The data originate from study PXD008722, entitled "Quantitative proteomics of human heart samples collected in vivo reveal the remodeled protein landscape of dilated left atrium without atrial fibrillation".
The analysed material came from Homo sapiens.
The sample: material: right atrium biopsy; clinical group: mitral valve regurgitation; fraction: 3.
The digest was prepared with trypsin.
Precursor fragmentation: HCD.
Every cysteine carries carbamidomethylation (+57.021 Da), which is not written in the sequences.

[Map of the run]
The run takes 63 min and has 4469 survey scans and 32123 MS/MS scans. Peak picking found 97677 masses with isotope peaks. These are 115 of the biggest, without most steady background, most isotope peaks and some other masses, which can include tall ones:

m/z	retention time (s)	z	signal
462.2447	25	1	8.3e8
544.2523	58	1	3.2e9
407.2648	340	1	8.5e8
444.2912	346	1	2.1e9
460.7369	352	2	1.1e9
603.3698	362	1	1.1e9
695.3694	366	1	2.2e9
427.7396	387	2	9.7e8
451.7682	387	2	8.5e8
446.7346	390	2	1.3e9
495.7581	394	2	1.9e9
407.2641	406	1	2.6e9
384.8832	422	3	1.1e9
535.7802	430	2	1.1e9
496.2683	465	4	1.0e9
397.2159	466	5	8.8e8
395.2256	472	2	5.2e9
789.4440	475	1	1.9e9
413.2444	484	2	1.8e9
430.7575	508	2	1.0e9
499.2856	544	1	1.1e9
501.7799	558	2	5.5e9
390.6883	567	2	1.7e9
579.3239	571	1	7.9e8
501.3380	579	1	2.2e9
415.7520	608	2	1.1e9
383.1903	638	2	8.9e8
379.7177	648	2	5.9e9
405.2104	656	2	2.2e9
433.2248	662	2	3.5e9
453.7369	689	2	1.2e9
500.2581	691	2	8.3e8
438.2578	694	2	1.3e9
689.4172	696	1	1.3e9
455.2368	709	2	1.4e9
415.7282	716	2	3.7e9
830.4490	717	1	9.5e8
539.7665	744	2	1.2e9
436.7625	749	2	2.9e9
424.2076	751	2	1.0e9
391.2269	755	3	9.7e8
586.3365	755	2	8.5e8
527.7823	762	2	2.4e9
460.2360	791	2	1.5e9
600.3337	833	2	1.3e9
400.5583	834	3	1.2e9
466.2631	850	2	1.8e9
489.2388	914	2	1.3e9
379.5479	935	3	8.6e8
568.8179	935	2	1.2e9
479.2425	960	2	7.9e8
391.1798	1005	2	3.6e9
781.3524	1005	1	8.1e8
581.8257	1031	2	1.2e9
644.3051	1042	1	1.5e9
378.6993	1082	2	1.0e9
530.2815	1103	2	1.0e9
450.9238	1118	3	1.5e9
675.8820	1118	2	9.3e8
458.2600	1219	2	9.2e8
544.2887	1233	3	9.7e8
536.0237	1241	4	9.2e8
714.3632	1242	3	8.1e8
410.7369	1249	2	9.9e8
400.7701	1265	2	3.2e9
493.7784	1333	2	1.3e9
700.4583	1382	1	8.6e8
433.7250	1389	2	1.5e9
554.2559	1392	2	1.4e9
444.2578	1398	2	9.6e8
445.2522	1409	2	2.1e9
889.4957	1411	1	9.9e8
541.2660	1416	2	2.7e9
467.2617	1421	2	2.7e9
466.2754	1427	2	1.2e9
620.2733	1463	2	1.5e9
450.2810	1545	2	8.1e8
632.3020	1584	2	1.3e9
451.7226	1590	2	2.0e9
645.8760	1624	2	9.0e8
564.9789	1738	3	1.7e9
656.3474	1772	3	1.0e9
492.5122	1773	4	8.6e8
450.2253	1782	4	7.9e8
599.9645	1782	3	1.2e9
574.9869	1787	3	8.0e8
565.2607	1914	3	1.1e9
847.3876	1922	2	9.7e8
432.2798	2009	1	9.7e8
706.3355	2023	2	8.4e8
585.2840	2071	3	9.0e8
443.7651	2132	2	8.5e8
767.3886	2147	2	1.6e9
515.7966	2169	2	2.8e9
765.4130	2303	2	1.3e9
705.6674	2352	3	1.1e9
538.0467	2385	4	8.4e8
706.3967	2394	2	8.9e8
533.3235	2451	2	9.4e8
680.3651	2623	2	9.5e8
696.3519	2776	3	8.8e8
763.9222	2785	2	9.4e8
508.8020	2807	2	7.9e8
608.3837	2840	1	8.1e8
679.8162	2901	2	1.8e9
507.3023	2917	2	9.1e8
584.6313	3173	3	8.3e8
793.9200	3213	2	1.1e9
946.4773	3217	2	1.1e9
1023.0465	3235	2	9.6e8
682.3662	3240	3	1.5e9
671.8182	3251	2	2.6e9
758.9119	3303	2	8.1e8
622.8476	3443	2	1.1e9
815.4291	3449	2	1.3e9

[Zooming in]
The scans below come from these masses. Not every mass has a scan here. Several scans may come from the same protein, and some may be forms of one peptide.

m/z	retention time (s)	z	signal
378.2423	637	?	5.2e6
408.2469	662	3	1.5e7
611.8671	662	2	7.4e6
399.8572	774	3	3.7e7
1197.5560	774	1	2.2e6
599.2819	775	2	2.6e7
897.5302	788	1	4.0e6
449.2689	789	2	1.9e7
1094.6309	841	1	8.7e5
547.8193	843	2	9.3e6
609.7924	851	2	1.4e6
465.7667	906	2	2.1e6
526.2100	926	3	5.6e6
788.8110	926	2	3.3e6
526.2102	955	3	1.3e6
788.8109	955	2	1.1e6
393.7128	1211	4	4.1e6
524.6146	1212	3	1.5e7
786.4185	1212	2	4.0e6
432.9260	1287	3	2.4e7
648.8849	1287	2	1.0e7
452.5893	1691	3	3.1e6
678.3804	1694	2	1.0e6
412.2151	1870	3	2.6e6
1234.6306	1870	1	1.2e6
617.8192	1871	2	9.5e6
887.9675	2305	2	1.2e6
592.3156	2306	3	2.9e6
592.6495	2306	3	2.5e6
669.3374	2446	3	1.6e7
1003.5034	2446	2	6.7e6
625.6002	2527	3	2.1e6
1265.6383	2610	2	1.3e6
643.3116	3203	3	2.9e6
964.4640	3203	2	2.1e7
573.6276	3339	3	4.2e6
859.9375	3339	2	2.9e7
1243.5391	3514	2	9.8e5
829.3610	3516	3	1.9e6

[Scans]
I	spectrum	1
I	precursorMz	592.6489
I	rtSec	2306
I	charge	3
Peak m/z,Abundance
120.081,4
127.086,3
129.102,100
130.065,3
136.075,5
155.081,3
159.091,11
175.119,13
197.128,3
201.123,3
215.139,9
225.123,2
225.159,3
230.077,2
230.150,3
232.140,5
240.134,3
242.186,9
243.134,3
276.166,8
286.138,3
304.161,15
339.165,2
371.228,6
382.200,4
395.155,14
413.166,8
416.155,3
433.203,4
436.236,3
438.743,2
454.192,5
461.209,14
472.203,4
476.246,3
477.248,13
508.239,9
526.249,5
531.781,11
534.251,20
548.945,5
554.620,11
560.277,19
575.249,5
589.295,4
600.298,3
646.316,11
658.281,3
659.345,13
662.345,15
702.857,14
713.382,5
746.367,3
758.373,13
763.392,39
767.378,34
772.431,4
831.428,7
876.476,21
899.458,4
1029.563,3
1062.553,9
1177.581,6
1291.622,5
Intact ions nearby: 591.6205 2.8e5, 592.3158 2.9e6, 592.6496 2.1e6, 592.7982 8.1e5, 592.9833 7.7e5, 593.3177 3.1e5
Explained peaks: y1 +R (175.12), y2 +E (304.16), y3 +E (433.20), y4 +T (534.25), y5 +K (662.35), y6 +T (763.39), y6(2+) (382.20), y7 +L (876.48), y7(2+) (438.74), y8 +W (1062.55), y8(2+) (531.78), y9 +D (1177.58), y9(2+) (589.30), y10 +N (1291.62), y10(2+) (646.32), y11(2+) +L (702.86), y12(2+) +E (767.38), y13(2+) +K (831.43), y13(3+) (554.62), b2 +LK (242.19), b3 +E (371.23), b6 +LND (713.38), b7 +W (899.46), y6-NH3 (746.37), y12-H2O(2+) (758.37), b2-NH3 (225.16), LT-H2O internal (197.13), LT internal (215.14), EL-H2O internal (225.12), ND internal (230.08), TK internal (230.15), EL internal (243.13), NDW internal (416.16), ELND internal (472.20), Imm-W (159.09)
Peptide: LKELNDWLTKTEER with an M+1 precursor
How sure: 0.99
Source protein: Dystrophin (DMD, P11532)

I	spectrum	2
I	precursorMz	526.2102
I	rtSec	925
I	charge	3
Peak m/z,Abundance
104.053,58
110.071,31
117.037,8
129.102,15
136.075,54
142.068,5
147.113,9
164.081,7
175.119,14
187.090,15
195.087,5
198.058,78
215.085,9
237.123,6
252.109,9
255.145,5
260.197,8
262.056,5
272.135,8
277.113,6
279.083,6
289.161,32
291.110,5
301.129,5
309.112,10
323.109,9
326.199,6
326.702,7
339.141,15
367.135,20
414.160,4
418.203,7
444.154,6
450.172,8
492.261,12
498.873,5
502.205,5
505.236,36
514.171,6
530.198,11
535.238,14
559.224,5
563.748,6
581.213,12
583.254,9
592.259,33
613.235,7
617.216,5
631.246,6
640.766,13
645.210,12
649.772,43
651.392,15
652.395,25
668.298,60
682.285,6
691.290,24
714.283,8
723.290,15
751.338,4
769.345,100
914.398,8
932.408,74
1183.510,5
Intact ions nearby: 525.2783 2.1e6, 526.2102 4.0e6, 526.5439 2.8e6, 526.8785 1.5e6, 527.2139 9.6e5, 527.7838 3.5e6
Explained peaks: y1 +R (175.12), y2 +N (289.16), y3 +E (418.20), y4 +S (505.24), y5 +Y (668.30), y6 +T (769.35), y7 +Y (932.41), y8(2+) +H (535.24), y9(2+) +G (563.75), y10 +G (1183.51), y10(2+) (592.26), y11(2+) +N[Deamidated] (649.77), y12(2+) +M[Oxidation] (723.29), b2 +MM[Oxidation] (279.08), b6 (645.21), b6(2+) (323.11), y2-NH3 (272.14), y6-H2O (751.34), y7-H2O (914.40), y10-H2O(2+) (583.25), y11-H2O(2+) (640.77), y12-CH4SO(2+) (691.29), y12-H2O(2+) (714.28), b2-CH4SO (215.09), b5-CH4SO (444.15), b6-CH4SO (581.21), a6 (617.22), GH internal (195.09), GGH internal (252.11), HY internal (301.13), N[Deamidated]GGH internal (367.14), Imm-M (104.05), Imm-H (110.07), Imm-Y (136.08)
Peptide: MM[Oxidation]N[Deamidated]GGHYTYSENR
How sure: 0.95
Source protein: Parkinson disease protein 7 (PARK7, Q99497)

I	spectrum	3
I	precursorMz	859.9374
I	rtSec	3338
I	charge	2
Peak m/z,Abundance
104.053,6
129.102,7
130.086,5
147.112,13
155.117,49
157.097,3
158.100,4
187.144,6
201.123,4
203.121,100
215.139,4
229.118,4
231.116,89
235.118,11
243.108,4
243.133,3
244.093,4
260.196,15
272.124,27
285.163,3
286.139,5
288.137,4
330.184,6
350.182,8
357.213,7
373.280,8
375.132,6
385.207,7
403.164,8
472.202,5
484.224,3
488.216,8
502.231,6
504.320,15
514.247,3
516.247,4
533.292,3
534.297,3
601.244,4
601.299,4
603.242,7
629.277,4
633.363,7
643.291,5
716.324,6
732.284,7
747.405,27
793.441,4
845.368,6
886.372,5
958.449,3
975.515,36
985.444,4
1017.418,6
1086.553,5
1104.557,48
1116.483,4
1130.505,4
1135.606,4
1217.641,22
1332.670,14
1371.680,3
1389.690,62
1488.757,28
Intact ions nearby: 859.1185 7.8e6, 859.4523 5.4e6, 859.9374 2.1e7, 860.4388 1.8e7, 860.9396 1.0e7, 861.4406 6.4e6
Explained peaks: y1 +K (147.11), y2 +I (260.20), y3 +I (373.28), y4 +M (504.32), y5 +E (633.36), y6 +N (747.41), y8 +DI (975.52), y9 +E (1104.56), y10 +L (1217.64), y11 +D (1332.67), y12 +G (1389.69), y13 +V (1488.76), b2 +VM (231.12), b3 +V (330.18), b5 +GD (502.23), y1-H2O (129.10), y1-NH3 (130.09), y9-H2O (1086.55), y12-H2O (1371.68), b5-H2O (484.22), a2 (203.12), VG internal (157.10), DL-CO internal (201.12), LE-CO internal (215.14), DL internal (229.12), LE internal (243.13), NE internal (244.09), VGD internal (272.12), GDL internal (286.14), MVG internal (288.14), NEM internal (375.13), VGDL internal (385.21), MVGD internal (403.16), EDIN internal (472.20), INEM internal (488.22), Imm-M (104.05)
Peptide: VMVGDLEDINEMIIK
How sure: 0.99
Source protein: Dystrophin (DMD, P11532)

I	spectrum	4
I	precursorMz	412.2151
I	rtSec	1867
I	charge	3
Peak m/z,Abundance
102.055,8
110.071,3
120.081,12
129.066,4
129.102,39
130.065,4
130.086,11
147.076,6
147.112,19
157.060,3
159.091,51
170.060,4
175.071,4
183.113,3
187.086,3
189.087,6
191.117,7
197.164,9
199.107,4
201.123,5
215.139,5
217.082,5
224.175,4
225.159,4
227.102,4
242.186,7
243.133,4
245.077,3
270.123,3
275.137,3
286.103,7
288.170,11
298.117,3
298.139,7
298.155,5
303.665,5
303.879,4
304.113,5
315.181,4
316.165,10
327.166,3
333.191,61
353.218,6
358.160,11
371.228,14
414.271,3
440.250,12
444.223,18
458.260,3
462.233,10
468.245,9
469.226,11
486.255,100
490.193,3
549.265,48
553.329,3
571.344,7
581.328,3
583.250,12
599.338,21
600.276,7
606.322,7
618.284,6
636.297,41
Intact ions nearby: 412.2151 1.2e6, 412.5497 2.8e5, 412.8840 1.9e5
Explained peaks: y1 +K (147.11), y2 +W (333.19), y3 +E (462.23), y4 +S (549.27), y4(2+) (275.14), y5 +S (636.30), b2 +KL (242.19), b3 +E (371.23), b4 +D (486.26), b5 +L (599.34), y1-H2O (129.10), y1-NH3 (130.09), y2-H2O (315.18), y2-NH3 (316.17), y3-H2O (444.22), y5-H2O (618.28), b2-H2O (224.18), b2-NH3 (225.16), b3-H2O (353.22), b4-H2O (468.25), b4-NH3 (469.23), b5-H2O (581.33), a4 (458.26), a5 (571.34), SS-CO internal (147.08), SS-H2O internal (157.06), SS internal (175.07), LS-H2O internal (183.11), SE-CO internal (189.09), LS internal (201.12), LE-CO internal (215.14), SE internal (217.08), LE internal (243.13), ED internal (245.08), SSE-H2O internal (286.10), SSE internal (304.11), LED internal (358.16), SSEW internal (490.19), Imm-E (102.06), Imm-W (159.09)
Peptide: KLEDLSSEWK
How sure: 0.99
Source protein: Dystrophin (DMD, P11532)

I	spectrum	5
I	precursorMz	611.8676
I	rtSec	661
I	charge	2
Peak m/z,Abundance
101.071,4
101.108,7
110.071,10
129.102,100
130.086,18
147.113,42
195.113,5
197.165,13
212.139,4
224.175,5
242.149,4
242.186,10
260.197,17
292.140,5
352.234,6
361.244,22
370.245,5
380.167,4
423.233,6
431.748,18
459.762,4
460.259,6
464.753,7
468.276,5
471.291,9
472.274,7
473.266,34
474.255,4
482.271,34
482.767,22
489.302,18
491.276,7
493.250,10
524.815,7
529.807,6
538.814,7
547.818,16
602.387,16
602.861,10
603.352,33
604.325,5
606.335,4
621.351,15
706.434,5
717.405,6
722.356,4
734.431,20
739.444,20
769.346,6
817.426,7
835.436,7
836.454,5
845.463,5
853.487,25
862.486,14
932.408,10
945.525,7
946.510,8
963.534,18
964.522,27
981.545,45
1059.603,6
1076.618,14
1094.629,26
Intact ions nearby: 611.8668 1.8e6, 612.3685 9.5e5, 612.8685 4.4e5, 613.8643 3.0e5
Explained peaks: y1 +K (147.11), y2 +L (260.20), y3 +T (361.24), y4 +Q (489.30), y5 +I (602.39), y6 +H (739.44), y7 +N (853.49), y8 +Q (981.55), y8(2+) (491.28), y9 +I (1094.63), y9(2+) (547.82), b2 +KI (242.19), b3 +Q (370.25), b5 +NH (621.35), b6 +I (734.43), b7 +Q (862.49), b7(2+) (431.75), b8 +T (963.53), b8(2+) (482.27), b9 +L (1076.62), b9(2+) (538.81), y1-H2O (129.10), y1-NH3 (130.09), y4-H2O (471.29), y4-NH3 (472.27), y7-NH3 (836.45), y8-NH3 (964.52), y8-NH3(2+) (482.77), b2-H2O (224.18), b3-H2O (352.23), b5-NH3 (604.33), b6-NH3 (717.41), b7-NH3 (845.46), b7-NH3(2+) (423.23), b8-H2O (945.53), b8-NH3 (946.51), b8-H2O(2+) (473.27), b9-H2O(2+) (529.81), a1 (101.11), a6 (706.43), precursor-H2O(2+) (602.86), precursor-NH3(2+) (603.35), IQ internal (242.15), QNH internal (380.17), IQNH internal (493.25), Imm-Q (101.07), Imm-H (110.07)
Peptide: KIQNHIQTLK
How sure: 0.99
Source protein: Dystrophin (DMD, P11532)

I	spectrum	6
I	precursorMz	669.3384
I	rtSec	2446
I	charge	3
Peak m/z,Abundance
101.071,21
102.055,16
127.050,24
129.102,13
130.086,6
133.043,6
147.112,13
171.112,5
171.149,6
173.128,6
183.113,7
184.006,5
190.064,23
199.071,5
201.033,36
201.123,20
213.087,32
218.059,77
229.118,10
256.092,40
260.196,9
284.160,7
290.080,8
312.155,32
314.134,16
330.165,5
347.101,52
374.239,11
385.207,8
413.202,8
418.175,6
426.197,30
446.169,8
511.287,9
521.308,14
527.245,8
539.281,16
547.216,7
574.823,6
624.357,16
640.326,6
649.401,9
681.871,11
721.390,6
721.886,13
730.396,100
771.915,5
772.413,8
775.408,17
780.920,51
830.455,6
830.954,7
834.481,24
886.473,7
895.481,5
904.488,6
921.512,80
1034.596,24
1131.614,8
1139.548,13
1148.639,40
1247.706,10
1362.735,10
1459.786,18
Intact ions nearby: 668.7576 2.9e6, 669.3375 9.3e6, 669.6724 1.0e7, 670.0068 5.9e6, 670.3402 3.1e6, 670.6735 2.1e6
Explained peaks: y1 +K (147.11), y2 +I (260.20), y3 +N (374.24), y4 +F (521.31), y5 +K (649.40), y7 +GQ (834.48), y8 +S (921.51), y9 +I (1034.60), y10 +N (1148.64), y10(2+) (574.82), y11 +V (1247.71), y11(2+) (624.36), y12 +D (1362.74), y12(2+) (681.87), y13 +P (1459.79), y13(2+) (730.40), y14(2+) +T (780.92), y15(2+) +V (830.46), b2 +GC (218.06), b3 +E (347.10), b4 +V (446.17), b5 +T (547.22), y1-H2O (129.10), y1-NH3 (130.09), y8-NH3 (904.49), y10-NH3 (1131.61), y13-H2O(2+) (721.39), y13-NH3(2+) (721.89), y14-H2O(2+) (771.92), y14-NH3(2+) (772.41), a2 (190.06), a4 (418.18), VT-CO internal (173.13), VT-H2O internal (183.11), VT internal (201.12), PD internal (213.09), EV internal (229.12), CE internal (290.08), PDV internal (312.16), TPD internal (314.13), EVT internal (330.17), VTPD internal (413.20), PDVN internal (426.20), PDVNI internal (539.28), Imm-Q (101.07), Imm-E (102.06), Imm-C(cam) (133.04), y15(2+) M+1 (830.95)
Peptide: GCEVTPDVNISGQKFNIK
How sure: 0.99
Source protein: Fermitin family homolog 2 (FERMT2, Q96AC1)

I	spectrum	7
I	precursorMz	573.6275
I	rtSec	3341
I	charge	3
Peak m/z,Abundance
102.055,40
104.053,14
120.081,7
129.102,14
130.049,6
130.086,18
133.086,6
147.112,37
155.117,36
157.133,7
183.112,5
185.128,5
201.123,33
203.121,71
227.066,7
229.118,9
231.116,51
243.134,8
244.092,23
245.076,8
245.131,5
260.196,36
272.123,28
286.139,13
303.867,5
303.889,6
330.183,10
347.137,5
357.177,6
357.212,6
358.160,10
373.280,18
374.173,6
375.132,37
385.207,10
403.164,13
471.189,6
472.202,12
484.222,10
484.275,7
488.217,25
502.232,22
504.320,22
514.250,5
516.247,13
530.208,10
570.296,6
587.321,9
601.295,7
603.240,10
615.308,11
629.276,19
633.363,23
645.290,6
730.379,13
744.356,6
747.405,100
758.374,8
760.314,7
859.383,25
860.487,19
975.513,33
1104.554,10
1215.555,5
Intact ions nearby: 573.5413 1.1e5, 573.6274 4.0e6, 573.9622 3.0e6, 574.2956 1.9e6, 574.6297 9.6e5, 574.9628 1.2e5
The same neutral mass as scan 3, at another charge and at about the same time. The peaks in common include scan 3's y1, y2, y3, y4, y5, y6, y8 and y9.
Explained peaks: y1 +K (147.11), y2 +I (260.20), y3 +I (373.28), y4 +M (504.32), y5 +E (633.36), y6 +N (747.41), y7 +I (860.49), y8 +D (975.51), y9 +E (1104.55), b2 +VM (231.12), b3 +V (330.18), b5 +GD (502.23), b7 +LE (744.36), b8 +D (859.38), b11 +INE (1215.56), y1-H2O (129.10), y1-NH3 (130.09), y6-NH3 (730.38), b5-H2O (484.22), a2 (203.12), DL-CO internal (201.12), ED-H2O internal (227.07), DL internal (229.12), LE internal (243.13), NE internal (244.09), ED internal (245.08), MI internal (245.13), VGD internal (272.12), GDL internal (286.14), INE internal (357.18), DLE internal (358.16), EMI internal (374.17), NEM internal (375.13), VGDL internal (385.21), MVGD internal (403.16), EDIN internal (472.20), INEM internal (488.22), Imm-E (102.06), Imm-M (104.05)
Peptide: VMVGDLEDINEMIIK
How sure: 0.99
Source protein: Dystrophin (DMD, P11532)

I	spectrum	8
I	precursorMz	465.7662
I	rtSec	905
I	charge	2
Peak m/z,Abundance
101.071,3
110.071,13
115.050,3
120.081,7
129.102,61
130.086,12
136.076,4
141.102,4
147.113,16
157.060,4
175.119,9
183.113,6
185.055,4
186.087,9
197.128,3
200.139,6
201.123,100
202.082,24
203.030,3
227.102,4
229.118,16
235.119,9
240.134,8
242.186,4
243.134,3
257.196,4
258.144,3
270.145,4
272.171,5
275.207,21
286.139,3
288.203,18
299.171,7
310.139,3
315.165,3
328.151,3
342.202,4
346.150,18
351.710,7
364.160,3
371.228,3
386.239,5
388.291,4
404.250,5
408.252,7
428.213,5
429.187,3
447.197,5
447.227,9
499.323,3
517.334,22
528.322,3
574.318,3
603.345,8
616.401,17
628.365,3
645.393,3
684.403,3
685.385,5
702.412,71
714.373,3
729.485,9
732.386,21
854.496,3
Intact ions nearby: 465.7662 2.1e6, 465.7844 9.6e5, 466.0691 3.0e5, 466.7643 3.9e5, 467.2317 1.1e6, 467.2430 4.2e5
Explained peaks: y1 +K (147.11), y2 +K (275.21), y3 +E (404.25), y4 +L (517.33), y5 +Q (645.39), y6 +G (702.41), y6(2+) (351.71), y7(2+) +L (408.25), b2 +DL (229.12), b3 +G (286.14), y1-H2O (129.10), y1-NH3 (130.09), y2-H2O (257.20), y3-H2O (386.24), y4-H2O (499.32), y5-NH3 (628.37), y6-H2O (684.40), y6-NH3 (685.39), a2 (201.12), a3 (258.14), GQ internal (186.09), LE internal (243.13), LGQ internal (299.17), LEK internal (371.23), GQLE internal (428.21), Imm-Q (101.07)
Peptide: DLGQLEKK
How sure: 0.99
Source protein: Dystrophin (DMD, P11532)
Further peaks fit a co-eluting peptide: SNIVELKK (2+), giving b2 (202.08), b3 (315.17), y3 (388.29), y5 (616.40), y6 (729.49)

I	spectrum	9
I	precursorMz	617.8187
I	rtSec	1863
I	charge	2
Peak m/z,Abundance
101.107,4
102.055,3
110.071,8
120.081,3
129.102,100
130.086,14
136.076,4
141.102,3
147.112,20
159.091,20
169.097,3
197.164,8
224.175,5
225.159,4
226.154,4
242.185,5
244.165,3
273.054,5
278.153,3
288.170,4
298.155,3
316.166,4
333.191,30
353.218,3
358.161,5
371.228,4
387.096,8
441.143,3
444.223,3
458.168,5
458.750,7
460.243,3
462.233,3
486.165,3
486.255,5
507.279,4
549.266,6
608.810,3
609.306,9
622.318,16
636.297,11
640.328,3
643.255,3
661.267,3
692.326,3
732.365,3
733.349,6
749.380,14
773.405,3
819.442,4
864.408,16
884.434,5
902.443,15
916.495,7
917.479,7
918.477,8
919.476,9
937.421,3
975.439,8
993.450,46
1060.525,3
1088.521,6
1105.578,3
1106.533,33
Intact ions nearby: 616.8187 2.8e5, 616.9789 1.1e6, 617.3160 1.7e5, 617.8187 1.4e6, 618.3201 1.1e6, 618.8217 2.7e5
The same neutral mass as scan 4, in a different charge state and at about the same time. Shared peaks include that scan's b2, b3, b4, y1, y2, y3, y4 and y5.
Explained peaks: y1 +K (147.11), y2 +W (333.19), y3 +E (462.23), y4 +S (549.27), y5 +S (636.30), y6 +L (749.38), y7 +D (864.41), y8 +E (993.45), y9 +L (1106.53), b2 +KL (242.19), b3 +E (371.23), b4 +D (486.26), b7 +LSS (773.41), b8 +E (902.44), b9 +W (1088.52), y1-H2O (129.10), y1-NH3 (130.09), y2-NH3 (316.17), y3-H2O (444.22), y8-H2O (975.44), b2-H2O (224.18), b2-NH3 (225.16), b3-H2O (353.22), b8-H2O (884.43), a1 (101.11), a9 (1060.53), precursor-H2O(2+) (608.81), precursor-NH3(2+) (609.31), LED internal (358.16), Imm-E (102.06), Imm-W (159.09)
Peptide: KLEDLSSEWK
How sure: 0.99
Source protein: Dystrophin (DMD, P11532)

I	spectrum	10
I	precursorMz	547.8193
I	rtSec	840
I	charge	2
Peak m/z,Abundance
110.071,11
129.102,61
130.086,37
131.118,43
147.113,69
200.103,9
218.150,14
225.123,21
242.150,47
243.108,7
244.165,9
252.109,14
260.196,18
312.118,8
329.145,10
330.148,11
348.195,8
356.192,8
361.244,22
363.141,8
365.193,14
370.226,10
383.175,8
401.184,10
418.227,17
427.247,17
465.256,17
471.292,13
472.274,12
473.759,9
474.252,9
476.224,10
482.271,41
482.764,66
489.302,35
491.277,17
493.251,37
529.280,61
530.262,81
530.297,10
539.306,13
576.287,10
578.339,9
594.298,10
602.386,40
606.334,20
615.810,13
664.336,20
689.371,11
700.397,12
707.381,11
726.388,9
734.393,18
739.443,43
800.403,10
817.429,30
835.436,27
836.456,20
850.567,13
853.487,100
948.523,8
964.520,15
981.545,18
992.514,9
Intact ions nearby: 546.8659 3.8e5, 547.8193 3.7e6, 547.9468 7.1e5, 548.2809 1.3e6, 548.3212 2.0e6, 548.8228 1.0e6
Compared with scan 5, this peptide measures about 128.10 Da lighter. The peaks in common include that scan's y2, y3, y4, y5, y6, y7, y8 and y8(2+). Shifted by that mass: scan 5's b3 to 242.15 (b2 here), b5 to 493.25 (b4 here), b6 to 606.33 (b5 here), b7 to 734.39 (b6 here), b8 to 835.44 (b7 here).
Explained peaks: y1 +K (147.11), y2 +L (260.20), y3 +T (361.24), y4 +Q (489.30), y5 +I (602.39), y6 +H (739.44), y6(2+) (370.23), y7 +N (853.49), y7(2+) (427.25), y8 +Q (981.55), y8(2+) (491.28), b2 +IQ (242.15), b3 +N (356.19), b4 +H (493.25), b5 +I (606.33), b6 +Q (734.39), b7 +T (835.44), b7(2+) (418.23), b8 +L (948.52), y1-H2O (129.10), y1-NH3 (130.09), y4-H2O (471.29), y4-NH3 (472.27), y7-NH3 (836.46), y8-NH3 (964.52), y8-H2O(2+) (482.27), y8-NH3(2+) (482.76), b2-NH3 (225.12), b4-NH3 (476.22), b7-H2O (817.43), a4 (465.26), a5 (578.34), precursor-NH3(2+) (539.31), QN internal (243.11), NH internal (252.11), NHI internal (365.19), Imm-H (110.07)
Peptide: IQNHIQTLK
How sure: 0.99
Source protein: Dystrophin (DMD, P11532)

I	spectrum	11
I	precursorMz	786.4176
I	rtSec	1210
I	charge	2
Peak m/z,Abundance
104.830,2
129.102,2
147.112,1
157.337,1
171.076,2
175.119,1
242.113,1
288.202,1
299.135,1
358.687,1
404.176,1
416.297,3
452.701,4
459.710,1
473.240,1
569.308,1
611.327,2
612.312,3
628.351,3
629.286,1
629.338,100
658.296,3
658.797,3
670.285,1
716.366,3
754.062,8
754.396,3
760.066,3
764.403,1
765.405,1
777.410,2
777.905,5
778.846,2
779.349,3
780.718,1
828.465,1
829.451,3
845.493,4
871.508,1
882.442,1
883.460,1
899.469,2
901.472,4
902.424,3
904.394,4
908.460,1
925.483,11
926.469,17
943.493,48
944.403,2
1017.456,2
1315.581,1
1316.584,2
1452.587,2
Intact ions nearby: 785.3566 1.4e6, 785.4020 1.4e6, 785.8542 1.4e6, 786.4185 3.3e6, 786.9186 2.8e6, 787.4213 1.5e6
Explained peaks: y1 +R (175.12), y5 (629.34), b5 (628.35), b7 +TV (828.47), b8 +D (943.49), b10(2+) +PP (569.31), y5-NH3 (612.31), b5-NH3 (611.33), b8-H2O (925.48), b8-NH3 (926.47), precursor-H2O(2+) (777.41), precursor-NH3(2+) (777.91)
Peptide: TRRVDTVDPPYPR
How sure: 0.90
Source protein: Vitronectin (VTN, P04004)

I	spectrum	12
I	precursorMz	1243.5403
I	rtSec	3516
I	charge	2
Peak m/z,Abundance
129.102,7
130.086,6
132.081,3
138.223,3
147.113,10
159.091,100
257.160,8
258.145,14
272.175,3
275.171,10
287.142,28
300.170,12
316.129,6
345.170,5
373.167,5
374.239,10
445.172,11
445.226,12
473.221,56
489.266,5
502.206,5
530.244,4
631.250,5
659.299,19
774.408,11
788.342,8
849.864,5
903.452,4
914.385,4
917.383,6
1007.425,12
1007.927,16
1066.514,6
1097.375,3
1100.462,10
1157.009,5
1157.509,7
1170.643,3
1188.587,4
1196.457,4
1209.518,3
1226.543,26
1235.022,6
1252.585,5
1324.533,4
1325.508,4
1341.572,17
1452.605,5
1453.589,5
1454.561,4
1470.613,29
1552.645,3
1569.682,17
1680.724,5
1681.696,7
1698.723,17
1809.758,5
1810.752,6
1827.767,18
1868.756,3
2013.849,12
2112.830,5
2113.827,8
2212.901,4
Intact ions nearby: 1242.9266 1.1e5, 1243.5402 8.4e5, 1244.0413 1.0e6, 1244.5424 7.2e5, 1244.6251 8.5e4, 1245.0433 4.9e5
Explained peaks: y1 +K (147.11), y2 +Q (275.17), y3 +V (374.24), y4 +D (489.27), y6 +RE (774.41), y7 +E (903.45), y8 +Y (1066.51), y9 +C (1226.54), y10 +D (1341.57), y11 +E (1470.61), y12 +V (1569.68), y13 +E (1698.72), y13(2+) (849.86), y14 +E (1827.77), y14(2+) (914.39), y15 +W (2013.85), y15(2+) (1007.43), y16(2+) +W (1100.46), y17(2+) +L (1157.01), b2 +[Acetyl]-ML (287.14), b3 +W (473.22), b4 +W (659.30), b5 +E (788.34), b6 +E (917.38), b13 (1868.76), b15 +ED (2112.83), y1-H2O (129.10), y1-NH3 (130.09), y2-H2O (257.16), y2-NH3 (258.15), y9-NH3 (1209.52), y10-NH3 (1324.53), y11-H2O (1452.61), y11-NH3 (1453.59), y12-NH3 (1552.65), y13-H2O (1680.72), y13-NH3 (1681.70), y14-H2O (1809.76), y14-NH3 (1810.75), a3 (445.23), precursor-NH3(2+) (1235.02), LW-CO internal (272.18), LW internal (300.17), WE internal (316.13), WW-CO internal (345.17), WW internal (373.17), WEE internal (445.17), WWE internal (502.21), WWEE internal (631.25), Imm-W (159.09), y15(2+) M+1 (1007.93), y17(2+) M+1 (1157.51), b15 M+1 (2113.83)
Peptide: [Acetyl]-MLWWEEVEDCYEREDVQK
How sure: 0.99
Source protein: Dystrophin (DMD, P11532)

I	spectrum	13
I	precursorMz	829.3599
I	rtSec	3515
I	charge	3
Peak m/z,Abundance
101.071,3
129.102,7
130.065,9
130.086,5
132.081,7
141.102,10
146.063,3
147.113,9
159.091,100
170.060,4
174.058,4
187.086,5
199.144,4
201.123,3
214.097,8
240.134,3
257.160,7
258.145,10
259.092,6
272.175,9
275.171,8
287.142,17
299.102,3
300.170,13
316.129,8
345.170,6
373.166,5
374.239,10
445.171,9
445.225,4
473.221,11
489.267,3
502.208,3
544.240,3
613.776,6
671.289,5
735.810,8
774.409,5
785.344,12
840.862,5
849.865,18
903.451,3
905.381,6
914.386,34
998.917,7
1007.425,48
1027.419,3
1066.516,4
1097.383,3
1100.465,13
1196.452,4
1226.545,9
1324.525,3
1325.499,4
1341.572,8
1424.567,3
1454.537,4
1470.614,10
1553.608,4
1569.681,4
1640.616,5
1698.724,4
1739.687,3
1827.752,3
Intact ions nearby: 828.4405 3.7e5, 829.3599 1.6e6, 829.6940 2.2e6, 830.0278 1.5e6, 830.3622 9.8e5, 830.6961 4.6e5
Same neutral mass as scan 12, at another charge and at about the same time. Shared peaks include scan 12's y11, y12, y13, y13(2+), y14, y14(2+), y15(2+) and y16(2+).
Explained peaks: y1 +K (147.11), y2 +Q (275.17), y3 +V (374.24), y4 +D (489.27), y6 +RE (774.41), y7 +E (903.45), y8 +Y (1066.52), y9 +C (1226.55), y9(2+) (613.78), y10 +D (1341.57), y10(2+) (671.29), y11 +E (1470.61), y11(2+) (735.81), y12 +V (1569.68), y12(2+) (785.34), y13 +E (1698.72), y13(2+) (849.87), y14 +E (1827.75), y14(2+) (914.39), y15(2+) +W (1007.43), y16(2+) +W (1100.47), b1 +[Acetyl]-M (174.06), b2 +L (287.14), b3 +W (473.22), y1-H2O (129.10), y1-NH3 (130.09), y2-H2O (257.16), y2-NH3 (258.15), y13-H2O(2+) (840.86), y14-H2O(2+) (905.38), y15-NH3(2+) (998.92), a1 (146.06), a3 (445.23), EE internal (259.09), LW-CO internal (272.18), LW internal (300.17), WE internal (316.13), WW-CO internal (345.17), WW internal (373.17), WEE internal (445.17), WWE internal (502.21), WEEV internal (544.24), Imm-Q (101.07), Imm-W (159.09)
Peptide: [Acetyl]-MLWWEEVEDCYEREDVQK
How sure: 0.99
Source protein: Dystrophin (DMD, P11532)

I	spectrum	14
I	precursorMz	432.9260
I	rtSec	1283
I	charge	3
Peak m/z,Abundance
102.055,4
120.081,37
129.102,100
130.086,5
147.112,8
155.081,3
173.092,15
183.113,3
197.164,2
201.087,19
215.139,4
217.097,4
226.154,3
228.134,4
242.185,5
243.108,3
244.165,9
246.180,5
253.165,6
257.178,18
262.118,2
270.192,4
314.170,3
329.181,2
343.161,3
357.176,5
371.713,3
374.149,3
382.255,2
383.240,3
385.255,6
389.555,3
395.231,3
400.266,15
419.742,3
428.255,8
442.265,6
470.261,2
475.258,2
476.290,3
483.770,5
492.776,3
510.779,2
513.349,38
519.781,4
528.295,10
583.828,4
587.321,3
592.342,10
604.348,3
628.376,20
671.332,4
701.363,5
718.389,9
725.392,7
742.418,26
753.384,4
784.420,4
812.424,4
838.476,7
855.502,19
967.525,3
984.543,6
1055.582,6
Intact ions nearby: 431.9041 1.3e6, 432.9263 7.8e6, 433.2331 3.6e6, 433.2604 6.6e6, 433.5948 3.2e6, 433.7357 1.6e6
Explained peaks: y1 +K (147.11), y2 +P (244.17), y3 +R (400.27), y4 +I (513.35), y4(2+) (257.18), y5 +D (628.38), y6 +N (742.42), y6(2+) (371.71), y7 +L (855.50), y7(2+) (428.26), y8 +E (984.54), y8(2+) (492.78), y9 +A (1055.58), y9(2+) (528.30), y10(2+) +K (592.34), y10(3+) (395.23), b2 +LK (242.19), b4 +AE (442.27), b7 +LND (784.42), y1-H2O (129.10), y1-NH3 (130.09), y2-H2O (226.15), y3-H2O (382.26), y3-NH3 (383.24), y6-NH3 (725.39), y7-NH3 (838.48), y7-NH3(2+) (419.74), y8-NH3 (967.53), y8-H2O(2+) (483.77), y9-NH3(2+) (519.78), y10-NH3(2+) (583.83), AE-CO internal (173.09), AE internal (201.09), LN internal (228.13), IR internal (270.19), AEL internal (314.17), KAE internal (329.18), LND internal (343.16), ELN internal (357.18), Imm-E (102.06)
Peptide: LKAELNDIRPK
How sure: 0.99
Source protein: Dystrophin (DMD, P11532)

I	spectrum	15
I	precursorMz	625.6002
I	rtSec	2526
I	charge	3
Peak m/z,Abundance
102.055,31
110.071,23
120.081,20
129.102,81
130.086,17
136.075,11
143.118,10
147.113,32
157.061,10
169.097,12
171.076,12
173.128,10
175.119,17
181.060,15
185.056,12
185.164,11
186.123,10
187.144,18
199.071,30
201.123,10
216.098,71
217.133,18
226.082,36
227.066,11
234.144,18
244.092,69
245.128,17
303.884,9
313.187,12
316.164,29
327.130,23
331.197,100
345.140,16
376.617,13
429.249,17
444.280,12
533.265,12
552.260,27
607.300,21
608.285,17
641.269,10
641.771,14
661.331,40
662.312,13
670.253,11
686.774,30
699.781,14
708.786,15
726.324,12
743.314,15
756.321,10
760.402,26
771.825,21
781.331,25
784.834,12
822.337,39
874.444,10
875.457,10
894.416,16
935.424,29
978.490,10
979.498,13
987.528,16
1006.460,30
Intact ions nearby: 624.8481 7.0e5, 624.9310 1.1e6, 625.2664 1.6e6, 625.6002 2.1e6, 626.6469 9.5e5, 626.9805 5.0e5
Explained peaks: y1 +R (175.12), y5 (533.27), y6 +E (662.31), y7 +C (822.34), y8 +L (935.42), y9 +A (1006.46), y3-NH3 (316.16), Imm-E (102.06), Imm-F (120.08)
Peptide: CGQ[Deamidated]CRFGALCEAETGR with an M+2 precursor
How sure: 0.75
Source protein: Agrin (AGRN, O00468), if the peptide is right

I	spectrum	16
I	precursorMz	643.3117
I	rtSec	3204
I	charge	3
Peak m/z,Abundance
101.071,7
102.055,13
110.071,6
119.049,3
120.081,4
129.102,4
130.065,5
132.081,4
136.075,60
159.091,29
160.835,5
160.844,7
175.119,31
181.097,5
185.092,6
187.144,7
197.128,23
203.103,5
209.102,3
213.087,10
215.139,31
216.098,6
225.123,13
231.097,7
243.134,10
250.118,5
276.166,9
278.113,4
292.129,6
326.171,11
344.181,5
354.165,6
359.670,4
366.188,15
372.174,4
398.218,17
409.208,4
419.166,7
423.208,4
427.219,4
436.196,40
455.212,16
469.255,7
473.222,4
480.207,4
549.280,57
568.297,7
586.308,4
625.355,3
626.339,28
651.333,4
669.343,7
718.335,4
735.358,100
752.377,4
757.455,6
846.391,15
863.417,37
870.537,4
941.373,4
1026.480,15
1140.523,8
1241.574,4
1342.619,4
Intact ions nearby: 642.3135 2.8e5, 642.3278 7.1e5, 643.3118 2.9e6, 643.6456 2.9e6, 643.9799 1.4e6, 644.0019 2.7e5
Explained peaks: y1 +R (175.12), y2 +T (276.17), y3 +C (436.20), y4 +L (549.28), y5 +W (735.36), y6 +Q (863.42), y7 +Y (1026.48), y8 +N (1140.52), y9 +T (1241.57), y10 +T (1342.62), b2 +EL (243.13), b3 +E (372.17), b4 +T (473.22), b5 +L (586.31), y3-NH3 (419.17), y5-NH3 (718.34), y5-NH3(2+) (359.67), y6-NH3 (846.39), y6-H2O(2+) (423.21), b2-H2O (225.12), b3-H2O (354.17), b4-H2O (455.21), b5-H2O (568.30), b6-H2O (669.34), a1 (102.06), a2 (215.14), a3 (344.18), TT-H2O internal (185.09), TT internal (203.10), ET-H2O internal (213.09), TN internal (216.10), ET internal (231.10), NY-CO internal (250.12), NY internal (278.11), YQ internal (292.13), TTNY internal (480.21), Imm-Q (101.07), Imm-Y (136.08), Imm-W (159.09)
Peptide: ELETLTTNYQWLCTR
How sure: 0.99
Source protein: Dystrophin (DMD, P11532)

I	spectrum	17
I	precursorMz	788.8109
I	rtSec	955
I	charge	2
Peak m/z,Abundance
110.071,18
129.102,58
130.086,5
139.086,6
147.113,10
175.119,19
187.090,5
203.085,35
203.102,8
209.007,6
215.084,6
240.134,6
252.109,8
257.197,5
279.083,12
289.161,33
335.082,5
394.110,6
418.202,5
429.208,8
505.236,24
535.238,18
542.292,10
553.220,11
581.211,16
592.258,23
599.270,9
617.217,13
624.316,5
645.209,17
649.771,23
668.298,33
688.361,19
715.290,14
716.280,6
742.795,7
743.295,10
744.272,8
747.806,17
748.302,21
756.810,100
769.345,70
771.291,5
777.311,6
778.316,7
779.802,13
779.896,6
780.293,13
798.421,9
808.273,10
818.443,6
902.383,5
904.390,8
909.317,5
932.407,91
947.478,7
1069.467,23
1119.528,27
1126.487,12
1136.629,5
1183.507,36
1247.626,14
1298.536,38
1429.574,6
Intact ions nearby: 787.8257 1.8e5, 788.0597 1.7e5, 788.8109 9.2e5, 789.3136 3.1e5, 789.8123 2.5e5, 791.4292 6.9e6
Same neutral mass as scan 2, in a different charge state. A modification may sit on another residue here, which would move the fragments between the two sites. Recurring here: that scan's y4, y5, y6, y7, y8(2+), y10, y10(2+) and y11(2+).
Explained peaks: y1 +R (175.12), y2 +N (289.16), y3 +E (418.20), y4 +S (505.24), y5 +Y (668.30), y6 +T (769.35), y7 +Y (932.41), y8 +H (1069.47), y8(2+) (535.24), y9 +G (1126.49), y10 +G (1183.51), y10(2+) (592.26), y11 +N[Deamidated] (1298.54), y11(2+) (649.77), y12 +M (1429.57), y12(2+) (715.29), b2 +M[Oxidation]M (279.08), b3 +N[Deamidated] (394.11), b6 +GGH (645.21), b7 +Y (808.27), b8 +T (909.32), b2-CH4SO (215.08), b6-CH4SO (581.21), b7-CH4SO (744.27), a6 (617.22), precursor-CH4SO(2+) (756.81), precursor-H2O(2+) (779.80), precursor-NH3(2+) (780.29), GGH internal (252.11), Imm-H (110.07)
Peptide: M[Oxidation]MN[Deamidated]GGHYTYSENR
How sure: 0.95
Source protein: Parkinson disease protein 7 (PARK7, Q99497)

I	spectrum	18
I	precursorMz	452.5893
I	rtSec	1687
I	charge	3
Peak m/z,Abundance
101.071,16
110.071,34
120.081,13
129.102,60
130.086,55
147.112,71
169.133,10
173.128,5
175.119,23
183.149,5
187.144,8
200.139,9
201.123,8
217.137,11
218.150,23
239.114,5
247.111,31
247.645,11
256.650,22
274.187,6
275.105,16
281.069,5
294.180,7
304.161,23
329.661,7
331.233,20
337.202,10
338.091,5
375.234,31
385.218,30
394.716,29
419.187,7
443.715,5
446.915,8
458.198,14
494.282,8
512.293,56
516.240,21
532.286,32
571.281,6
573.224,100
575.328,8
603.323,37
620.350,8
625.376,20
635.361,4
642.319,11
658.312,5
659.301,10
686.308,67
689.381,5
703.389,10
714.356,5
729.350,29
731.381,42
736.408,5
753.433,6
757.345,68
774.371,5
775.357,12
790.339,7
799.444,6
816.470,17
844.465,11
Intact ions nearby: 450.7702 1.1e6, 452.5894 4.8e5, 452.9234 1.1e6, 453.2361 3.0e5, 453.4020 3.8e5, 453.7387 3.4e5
Explained peaks: y1 +R (175.12), y2 +V (274.19), y3 +T (375.23), y4 +H (512.29), y4(2+) (256.65), y5 +I (625.38), y6 +Q (753.43), b3 +RLN[Deamidated] (385.22), b4 +F (532.29), b5 +A (603.32), b6 +Q (731.38), b7 +I (844.47), y4-H2O (494.28), y4-H2O(2+) (247.65), y6-NH3 (736.41), b6-NH3 (714.36), a5 (575.33), a6 (703.39), a7 (816.47), precursor-NH3(3+) (446.92), Imm-Q (101.07), Imm-H (110.07), Imm-F (120.08)
Peptide: RLN[Deamidated]FAQIHTVR
How sure: 0.90
Source protein: Dystrophin (DMD, P11532)

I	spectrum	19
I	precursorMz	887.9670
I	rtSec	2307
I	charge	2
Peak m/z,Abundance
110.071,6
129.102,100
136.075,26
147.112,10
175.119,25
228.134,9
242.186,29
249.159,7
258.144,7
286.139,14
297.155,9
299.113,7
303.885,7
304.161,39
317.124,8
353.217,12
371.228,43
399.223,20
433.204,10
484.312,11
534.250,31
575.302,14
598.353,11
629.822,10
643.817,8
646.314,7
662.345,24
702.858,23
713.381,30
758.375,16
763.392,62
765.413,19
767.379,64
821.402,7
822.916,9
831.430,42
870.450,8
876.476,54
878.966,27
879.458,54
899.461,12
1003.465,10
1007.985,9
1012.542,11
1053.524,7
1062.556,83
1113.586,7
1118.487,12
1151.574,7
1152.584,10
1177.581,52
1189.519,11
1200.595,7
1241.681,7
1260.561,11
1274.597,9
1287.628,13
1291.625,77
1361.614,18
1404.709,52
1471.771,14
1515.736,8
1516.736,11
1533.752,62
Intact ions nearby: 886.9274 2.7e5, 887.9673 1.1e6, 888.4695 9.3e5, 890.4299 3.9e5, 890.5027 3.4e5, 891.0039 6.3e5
Explained peaks: y1 +R (175.12), y2 +E (304.16), y3 +E (433.20), y4 +T (534.25), y5 +K (662.35), y6 +T (763.39), y7 +L (876.48), y8 +W (1062.56), y9 +D (1177.58), y10 +N (1291.63), y10(2+) (646.31), y11 +L (1404.71), y11(2+) (702.86), y12 +E (1533.75), y12(2+) (767.38), y13(2+) +K (831.43), b2 +LK (242.19), b3 +E (371.23), b4 +L (484.31), b5 +N (598.35), b6 +D (713.38), b7 +W (899.46), b8 +L (1012.54), b9 +T (1113.59), b10 +K (1241.68), b12 +TE (1471.77), y10-NH3 (1274.60), y12-H2O (1515.74), y12-NH3 (1516.74), y12-H2O(2+) (758.38), y13-NH3(2+) (822.92), b3-H2O (353.22), precursor-H2O(2+) (878.97), precursor-NH3(2+) (879.46), LN internal (228.13), KE internal (258.14)
Peptide: LKELNDWLTKTEER
How sure: 0.99
Source protein: Dystrophin (DMD, P11532)

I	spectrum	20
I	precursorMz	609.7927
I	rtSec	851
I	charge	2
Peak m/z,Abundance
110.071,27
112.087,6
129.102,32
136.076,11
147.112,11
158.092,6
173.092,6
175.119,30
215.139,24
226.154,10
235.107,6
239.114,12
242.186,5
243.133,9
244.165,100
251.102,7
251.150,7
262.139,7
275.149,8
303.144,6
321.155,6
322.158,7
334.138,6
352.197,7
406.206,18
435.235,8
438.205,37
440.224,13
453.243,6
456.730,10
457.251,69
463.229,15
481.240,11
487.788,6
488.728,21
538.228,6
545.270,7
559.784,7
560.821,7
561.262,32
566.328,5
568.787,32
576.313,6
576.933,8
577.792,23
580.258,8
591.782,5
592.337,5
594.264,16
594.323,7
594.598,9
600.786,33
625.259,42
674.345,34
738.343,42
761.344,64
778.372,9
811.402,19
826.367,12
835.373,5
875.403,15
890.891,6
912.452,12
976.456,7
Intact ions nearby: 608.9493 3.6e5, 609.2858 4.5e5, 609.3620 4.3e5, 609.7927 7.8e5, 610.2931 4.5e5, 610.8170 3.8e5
Explained peaks: y1 +R (175.12), y4 +EM[Oxidation]S (538.23), y5 +S (625.26), y6 +L (738.34), y7 +H (875.40), y7(2+) (438.21), y8 +T (976.46), y8(2+) (488.73), y9(2+) +L (545.27), b2 +EL (243.13), b4 +TH (481.24), b5 +L (594.32), y1-NH3 (158.09), y5-CH4SO (561.26), y6-CH4SO (674.35), y7-CH4SO (811.40), y7-CH4SO(2+) (406.21), y8-CH4SO (912.45), y8-CH4SO(2+) (456.73), b4-H2O (463.23), b5-H2O (576.31), a2 (215.14), a4 (453.24), a5 (566.33), precursor-CH4SO(2+) (577.79), precursor-H2O(2+) (600.79), LTH internal (352.20), Imm-H (110.07), Imm-R-NH3 (112.09)
Peptide: ELTHLSEM[Oxidation]SR
How sure: 0.99
Source protein: 3',5'-cyclic-AMP phosphodiesterase 4D (PDE4D, Q08499) (or a close relative)

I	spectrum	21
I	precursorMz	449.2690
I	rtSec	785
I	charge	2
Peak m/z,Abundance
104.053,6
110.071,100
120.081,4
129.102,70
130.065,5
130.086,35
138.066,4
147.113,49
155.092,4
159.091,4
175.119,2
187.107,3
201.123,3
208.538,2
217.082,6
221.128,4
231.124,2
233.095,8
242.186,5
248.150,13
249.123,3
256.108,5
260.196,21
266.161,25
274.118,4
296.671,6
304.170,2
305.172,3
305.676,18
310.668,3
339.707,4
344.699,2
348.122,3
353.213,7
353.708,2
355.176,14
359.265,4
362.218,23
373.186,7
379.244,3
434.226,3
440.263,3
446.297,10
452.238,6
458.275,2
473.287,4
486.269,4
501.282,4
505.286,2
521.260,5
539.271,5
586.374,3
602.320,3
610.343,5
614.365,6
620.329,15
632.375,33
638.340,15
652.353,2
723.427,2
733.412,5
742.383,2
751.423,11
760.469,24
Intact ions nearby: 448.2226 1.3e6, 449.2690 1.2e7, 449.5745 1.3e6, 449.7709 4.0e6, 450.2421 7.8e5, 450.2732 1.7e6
Explained peaks: y1 +K (147.11), y2 +L (260.20), y3 +V (359.27), y4 +S (446.30), y5 +W (632.38), y6 +K (760.47), b2 +HK (266.16), b3 +W (452.24), b4 +S (539.27), b5 +V (638.34), b6 +L (751.42), y1-H2O (129.10), y1-NH3 (130.09), y2-H2O (242.19), y5-H2O (614.37), b2-H2O (248.15), b3-H2O (434.23), b4-H2O (521.26), b5-H2O (620.33), b5-H2O(2+) (310.67), b6-H2O (733.41), a5 (610.34), a6 (723.43), precursor-H2O(2+) (440.26), SV internal (187.11), WS-H2O internal (256.11), WS internal (274.12), WSV-H2O internal (355.18), WSV internal (373.19), WSVL internal (486.27), KWSV internal (501.28), Imm-H (110.07), Imm-W (159.09)
Peptide: HKWSVLK
How sure: 0.99
Source protein: Cytochrome c1, heme protein, mitochondrial (CYC1, P08574)

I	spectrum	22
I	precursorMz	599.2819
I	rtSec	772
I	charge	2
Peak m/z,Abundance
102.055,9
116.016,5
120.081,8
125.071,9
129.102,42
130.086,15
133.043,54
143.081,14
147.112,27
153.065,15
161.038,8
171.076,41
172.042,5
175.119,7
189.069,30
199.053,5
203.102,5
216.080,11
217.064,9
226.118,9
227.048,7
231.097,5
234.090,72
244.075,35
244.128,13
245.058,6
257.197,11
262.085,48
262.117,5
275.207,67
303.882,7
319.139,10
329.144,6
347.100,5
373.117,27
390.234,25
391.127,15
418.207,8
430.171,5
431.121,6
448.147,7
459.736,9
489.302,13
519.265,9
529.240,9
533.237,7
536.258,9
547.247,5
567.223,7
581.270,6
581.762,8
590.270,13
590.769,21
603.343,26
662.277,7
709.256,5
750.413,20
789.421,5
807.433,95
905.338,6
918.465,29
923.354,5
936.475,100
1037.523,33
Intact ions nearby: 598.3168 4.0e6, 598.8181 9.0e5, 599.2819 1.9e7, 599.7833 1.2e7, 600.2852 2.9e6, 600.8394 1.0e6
Explained peaks: y1 +K (147.11), y2 +K (275.21), y3 +D (390.23), y4 +V (489.30), y5 +N (603.34), y6 +F (750.41), y7 +G (807.43), y8 +E (936.48), y9 +T (1037.52), y9(2+) (519.27), b2 +CT (262.09), b3 +E (391.13), b4 +G (448.15), b6 +FN (709.26), b8 +VD (923.35), y1-H2O (129.10), y1-NH3 (130.09), y2-H2O (257.20), y7-H2O (789.42), y8-H2O (918.47), y8-H2O(2+) (459.74), b2-H2O (244.08), b3-H2O (373.12), b8-H2O (905.34), a1 (133.04), a2 (234.09), precursor-H2O(2+) (590.27), precursor-NH3(2+) (590.77), TE-CO internal (203.10), TE internal (231.10), DK internal (244.13), FN internal (262.12), GFN internal (319.14), NVD internal (329.14), GFNV internal (418.21), Imm-E (102.06), Imm-F (120.08)
Peptide: CTEGFNVDKK
How sure: 0.99
Source protein: Vitronectin (VTN, P04004)

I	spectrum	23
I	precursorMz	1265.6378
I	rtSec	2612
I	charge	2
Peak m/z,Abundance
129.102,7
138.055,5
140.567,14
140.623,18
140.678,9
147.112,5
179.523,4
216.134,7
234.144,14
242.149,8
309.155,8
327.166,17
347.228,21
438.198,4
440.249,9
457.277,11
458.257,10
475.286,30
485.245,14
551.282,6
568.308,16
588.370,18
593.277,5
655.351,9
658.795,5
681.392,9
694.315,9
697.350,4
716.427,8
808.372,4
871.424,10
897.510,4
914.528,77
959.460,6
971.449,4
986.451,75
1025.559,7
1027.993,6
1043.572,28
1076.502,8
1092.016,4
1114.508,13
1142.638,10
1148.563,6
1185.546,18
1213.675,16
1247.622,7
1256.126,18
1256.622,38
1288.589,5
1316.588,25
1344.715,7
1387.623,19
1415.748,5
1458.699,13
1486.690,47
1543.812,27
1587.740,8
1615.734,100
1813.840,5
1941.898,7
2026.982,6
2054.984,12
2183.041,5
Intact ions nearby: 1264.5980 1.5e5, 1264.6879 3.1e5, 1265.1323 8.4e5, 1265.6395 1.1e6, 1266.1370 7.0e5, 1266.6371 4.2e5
Explained peaks: y1 +K (147.11), y2 +S (234.14), y3 +L (347.23), y4 +Q (475.29), y5 +I (588.37), y6 +Q (716.43), y8 +PT (914.53), y9 +E (1043.57), y10 +V (1142.64), y11 +A (1213.68), y12 +M (1344.72), y13 +A (1415.75), y15 +GA (1543.81), b4 (485.25), b6 +GL (655.35), b8 +SE (871.42), b9 +D (986.45), b11 +GA (1114.51), b12 +A (1185.55), b12(2+) (593.28), b13 +M (1316.59), b13(2+) (658.80), b14 +A (1387.62), b14(2+) (694.32), b15 +V (1486.69), b16 +E (1615.73), b16(2+) (808.37), b18 +PT (1813.84), b19 +Q (1941.90), b19(2+) (971.45), b20 +I (2054.98), b20(2+) (1027.99), b21 +Q (2183.04), b21(2+) (1092.02), b22(2+) +L (1148.56), y1-H2O (129.10), y2-H2O (216.13), y4-H2O (457.28), y4-NH3 (458.26), y8-NH3 (897.51), y9-H2O (1025.56), a13 (1288.59), a15 (1458.70), a16 (1587.74), a20 (2026.98), precursor-H2O(2+) (1256.13), precursor-NH3(2+) (1256.62), QI internal (242.15), PTQ-H2O internal (309.16), PTQ internal (327.17), PTQI internal (440.25), PTQIQ internal (568.31), PTQIQL internal (681.39)
Peptide: RQAEGLSEDGAAMAVEPTQIQLSK with an M+1 precursor
How sure: 0.99
Source protein: Dystrophin (DMD, P11532)

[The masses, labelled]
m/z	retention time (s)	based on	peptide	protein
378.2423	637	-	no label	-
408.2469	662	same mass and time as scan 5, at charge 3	KIQNHIQTLK	DMD
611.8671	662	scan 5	KIQNHIQTLK	DMD
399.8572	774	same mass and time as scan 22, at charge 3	CTEGFNVDKK	VTN
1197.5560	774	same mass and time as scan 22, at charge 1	CTEGFNVDKK	VTN
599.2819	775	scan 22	CTEGFNVDKK	VTN
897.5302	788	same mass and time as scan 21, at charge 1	HKWSVLK	CYC1
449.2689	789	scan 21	HKWSVLK	CYC1
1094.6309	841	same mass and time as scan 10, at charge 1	IQNHIQTLK	DMD
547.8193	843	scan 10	IQNHIQTLK	DMD
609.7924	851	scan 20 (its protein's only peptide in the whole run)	ELTHLSEM[Oxidation]SR	PDE4D (or a close relative) (rests on one peptide)
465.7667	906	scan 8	DLGQLEKK	DMD
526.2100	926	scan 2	MM[Oxidation]N[Deamidated]GGHYTYSENR	PARK7
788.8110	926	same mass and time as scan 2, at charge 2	MM[Oxidation]N[Deamidated]GGHYTYSENR	PARK7
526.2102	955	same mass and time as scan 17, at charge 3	M[Oxidation]MN[Deamidated]GGHYTYSENR	PARK7
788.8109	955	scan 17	M[Oxidation]MN[Deamidated]GGHYTYSENR	PARK7
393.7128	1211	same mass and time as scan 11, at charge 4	TRRVDTVDPPYPR	VTN
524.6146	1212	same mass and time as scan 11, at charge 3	TRRVDTVDPPYPR	VTN
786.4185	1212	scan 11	TRRVDTVDPPYPR	VTN
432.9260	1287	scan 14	LKAELNDIRPK	DMD
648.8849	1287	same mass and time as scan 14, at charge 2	LKAELNDIRPK	DMD
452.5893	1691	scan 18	RLN[Deamidated]FAQIHTVR	DMD
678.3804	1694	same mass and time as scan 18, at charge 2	RLN[Deamidated]FAQIHTVR	DMD
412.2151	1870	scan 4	KLEDLSSEWK	DMD
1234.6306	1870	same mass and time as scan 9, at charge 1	KLEDLSSEWK	DMD
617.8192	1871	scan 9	KLEDLSSEWK	DMD
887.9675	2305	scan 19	LKELNDWLTKTEER	DMD
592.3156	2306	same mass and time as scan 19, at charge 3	LKELNDWLTKTEER	DMD
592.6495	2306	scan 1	LKELNDWLTKTEER with an M+1 precursor	DMD
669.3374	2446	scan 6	GCEVTPDVNISGQKFNIK	FERMT2
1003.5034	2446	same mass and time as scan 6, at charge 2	GCEVTPDVNISGQKFNIK	FERMT2
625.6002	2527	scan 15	CGQ[Deamidated]CRFGALCEAETGR with an M+2 precursor (uncertain)	AGRN, if the peptide is right
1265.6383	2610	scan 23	RQAEGLSEDGAAMAVEPTQIQLSK with an M+1 precursor	DMD
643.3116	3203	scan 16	ELETLTTNYQWLCTR	DMD
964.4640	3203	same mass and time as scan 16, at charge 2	ELETLTTNYQWLCTR	DMD
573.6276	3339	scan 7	VMVGDLEDINEMIIK	DMD
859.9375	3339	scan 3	VMVGDLEDINEMIIK	DMD
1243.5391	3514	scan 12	[Acetyl]-MLWWEEVEDCYEREDVQK	DMD
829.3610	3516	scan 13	[Acetyl]-MLWWEEVEDCYEREDVQK	DMD

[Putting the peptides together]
- Scans 1, 3, 4, 5, 7, 8, 9, 10, 12, 13, 14, 16, 18, 19 and 23: 11 peptides of Dystrophin (DMD, P11532). These scans cover residues 1-18, 457-470, 1052-1061, 1239-1253, 1720-1730, 1931-1954, 1968-1978, 2322-2329, 2402-2411 and 2498-2512 of its 3685 residues.
- Scans 11 and 22: 2 peptides of Vitronectin (VTN, P04004). These scans cover residues 28-37 and 451-463 of its 478 residues.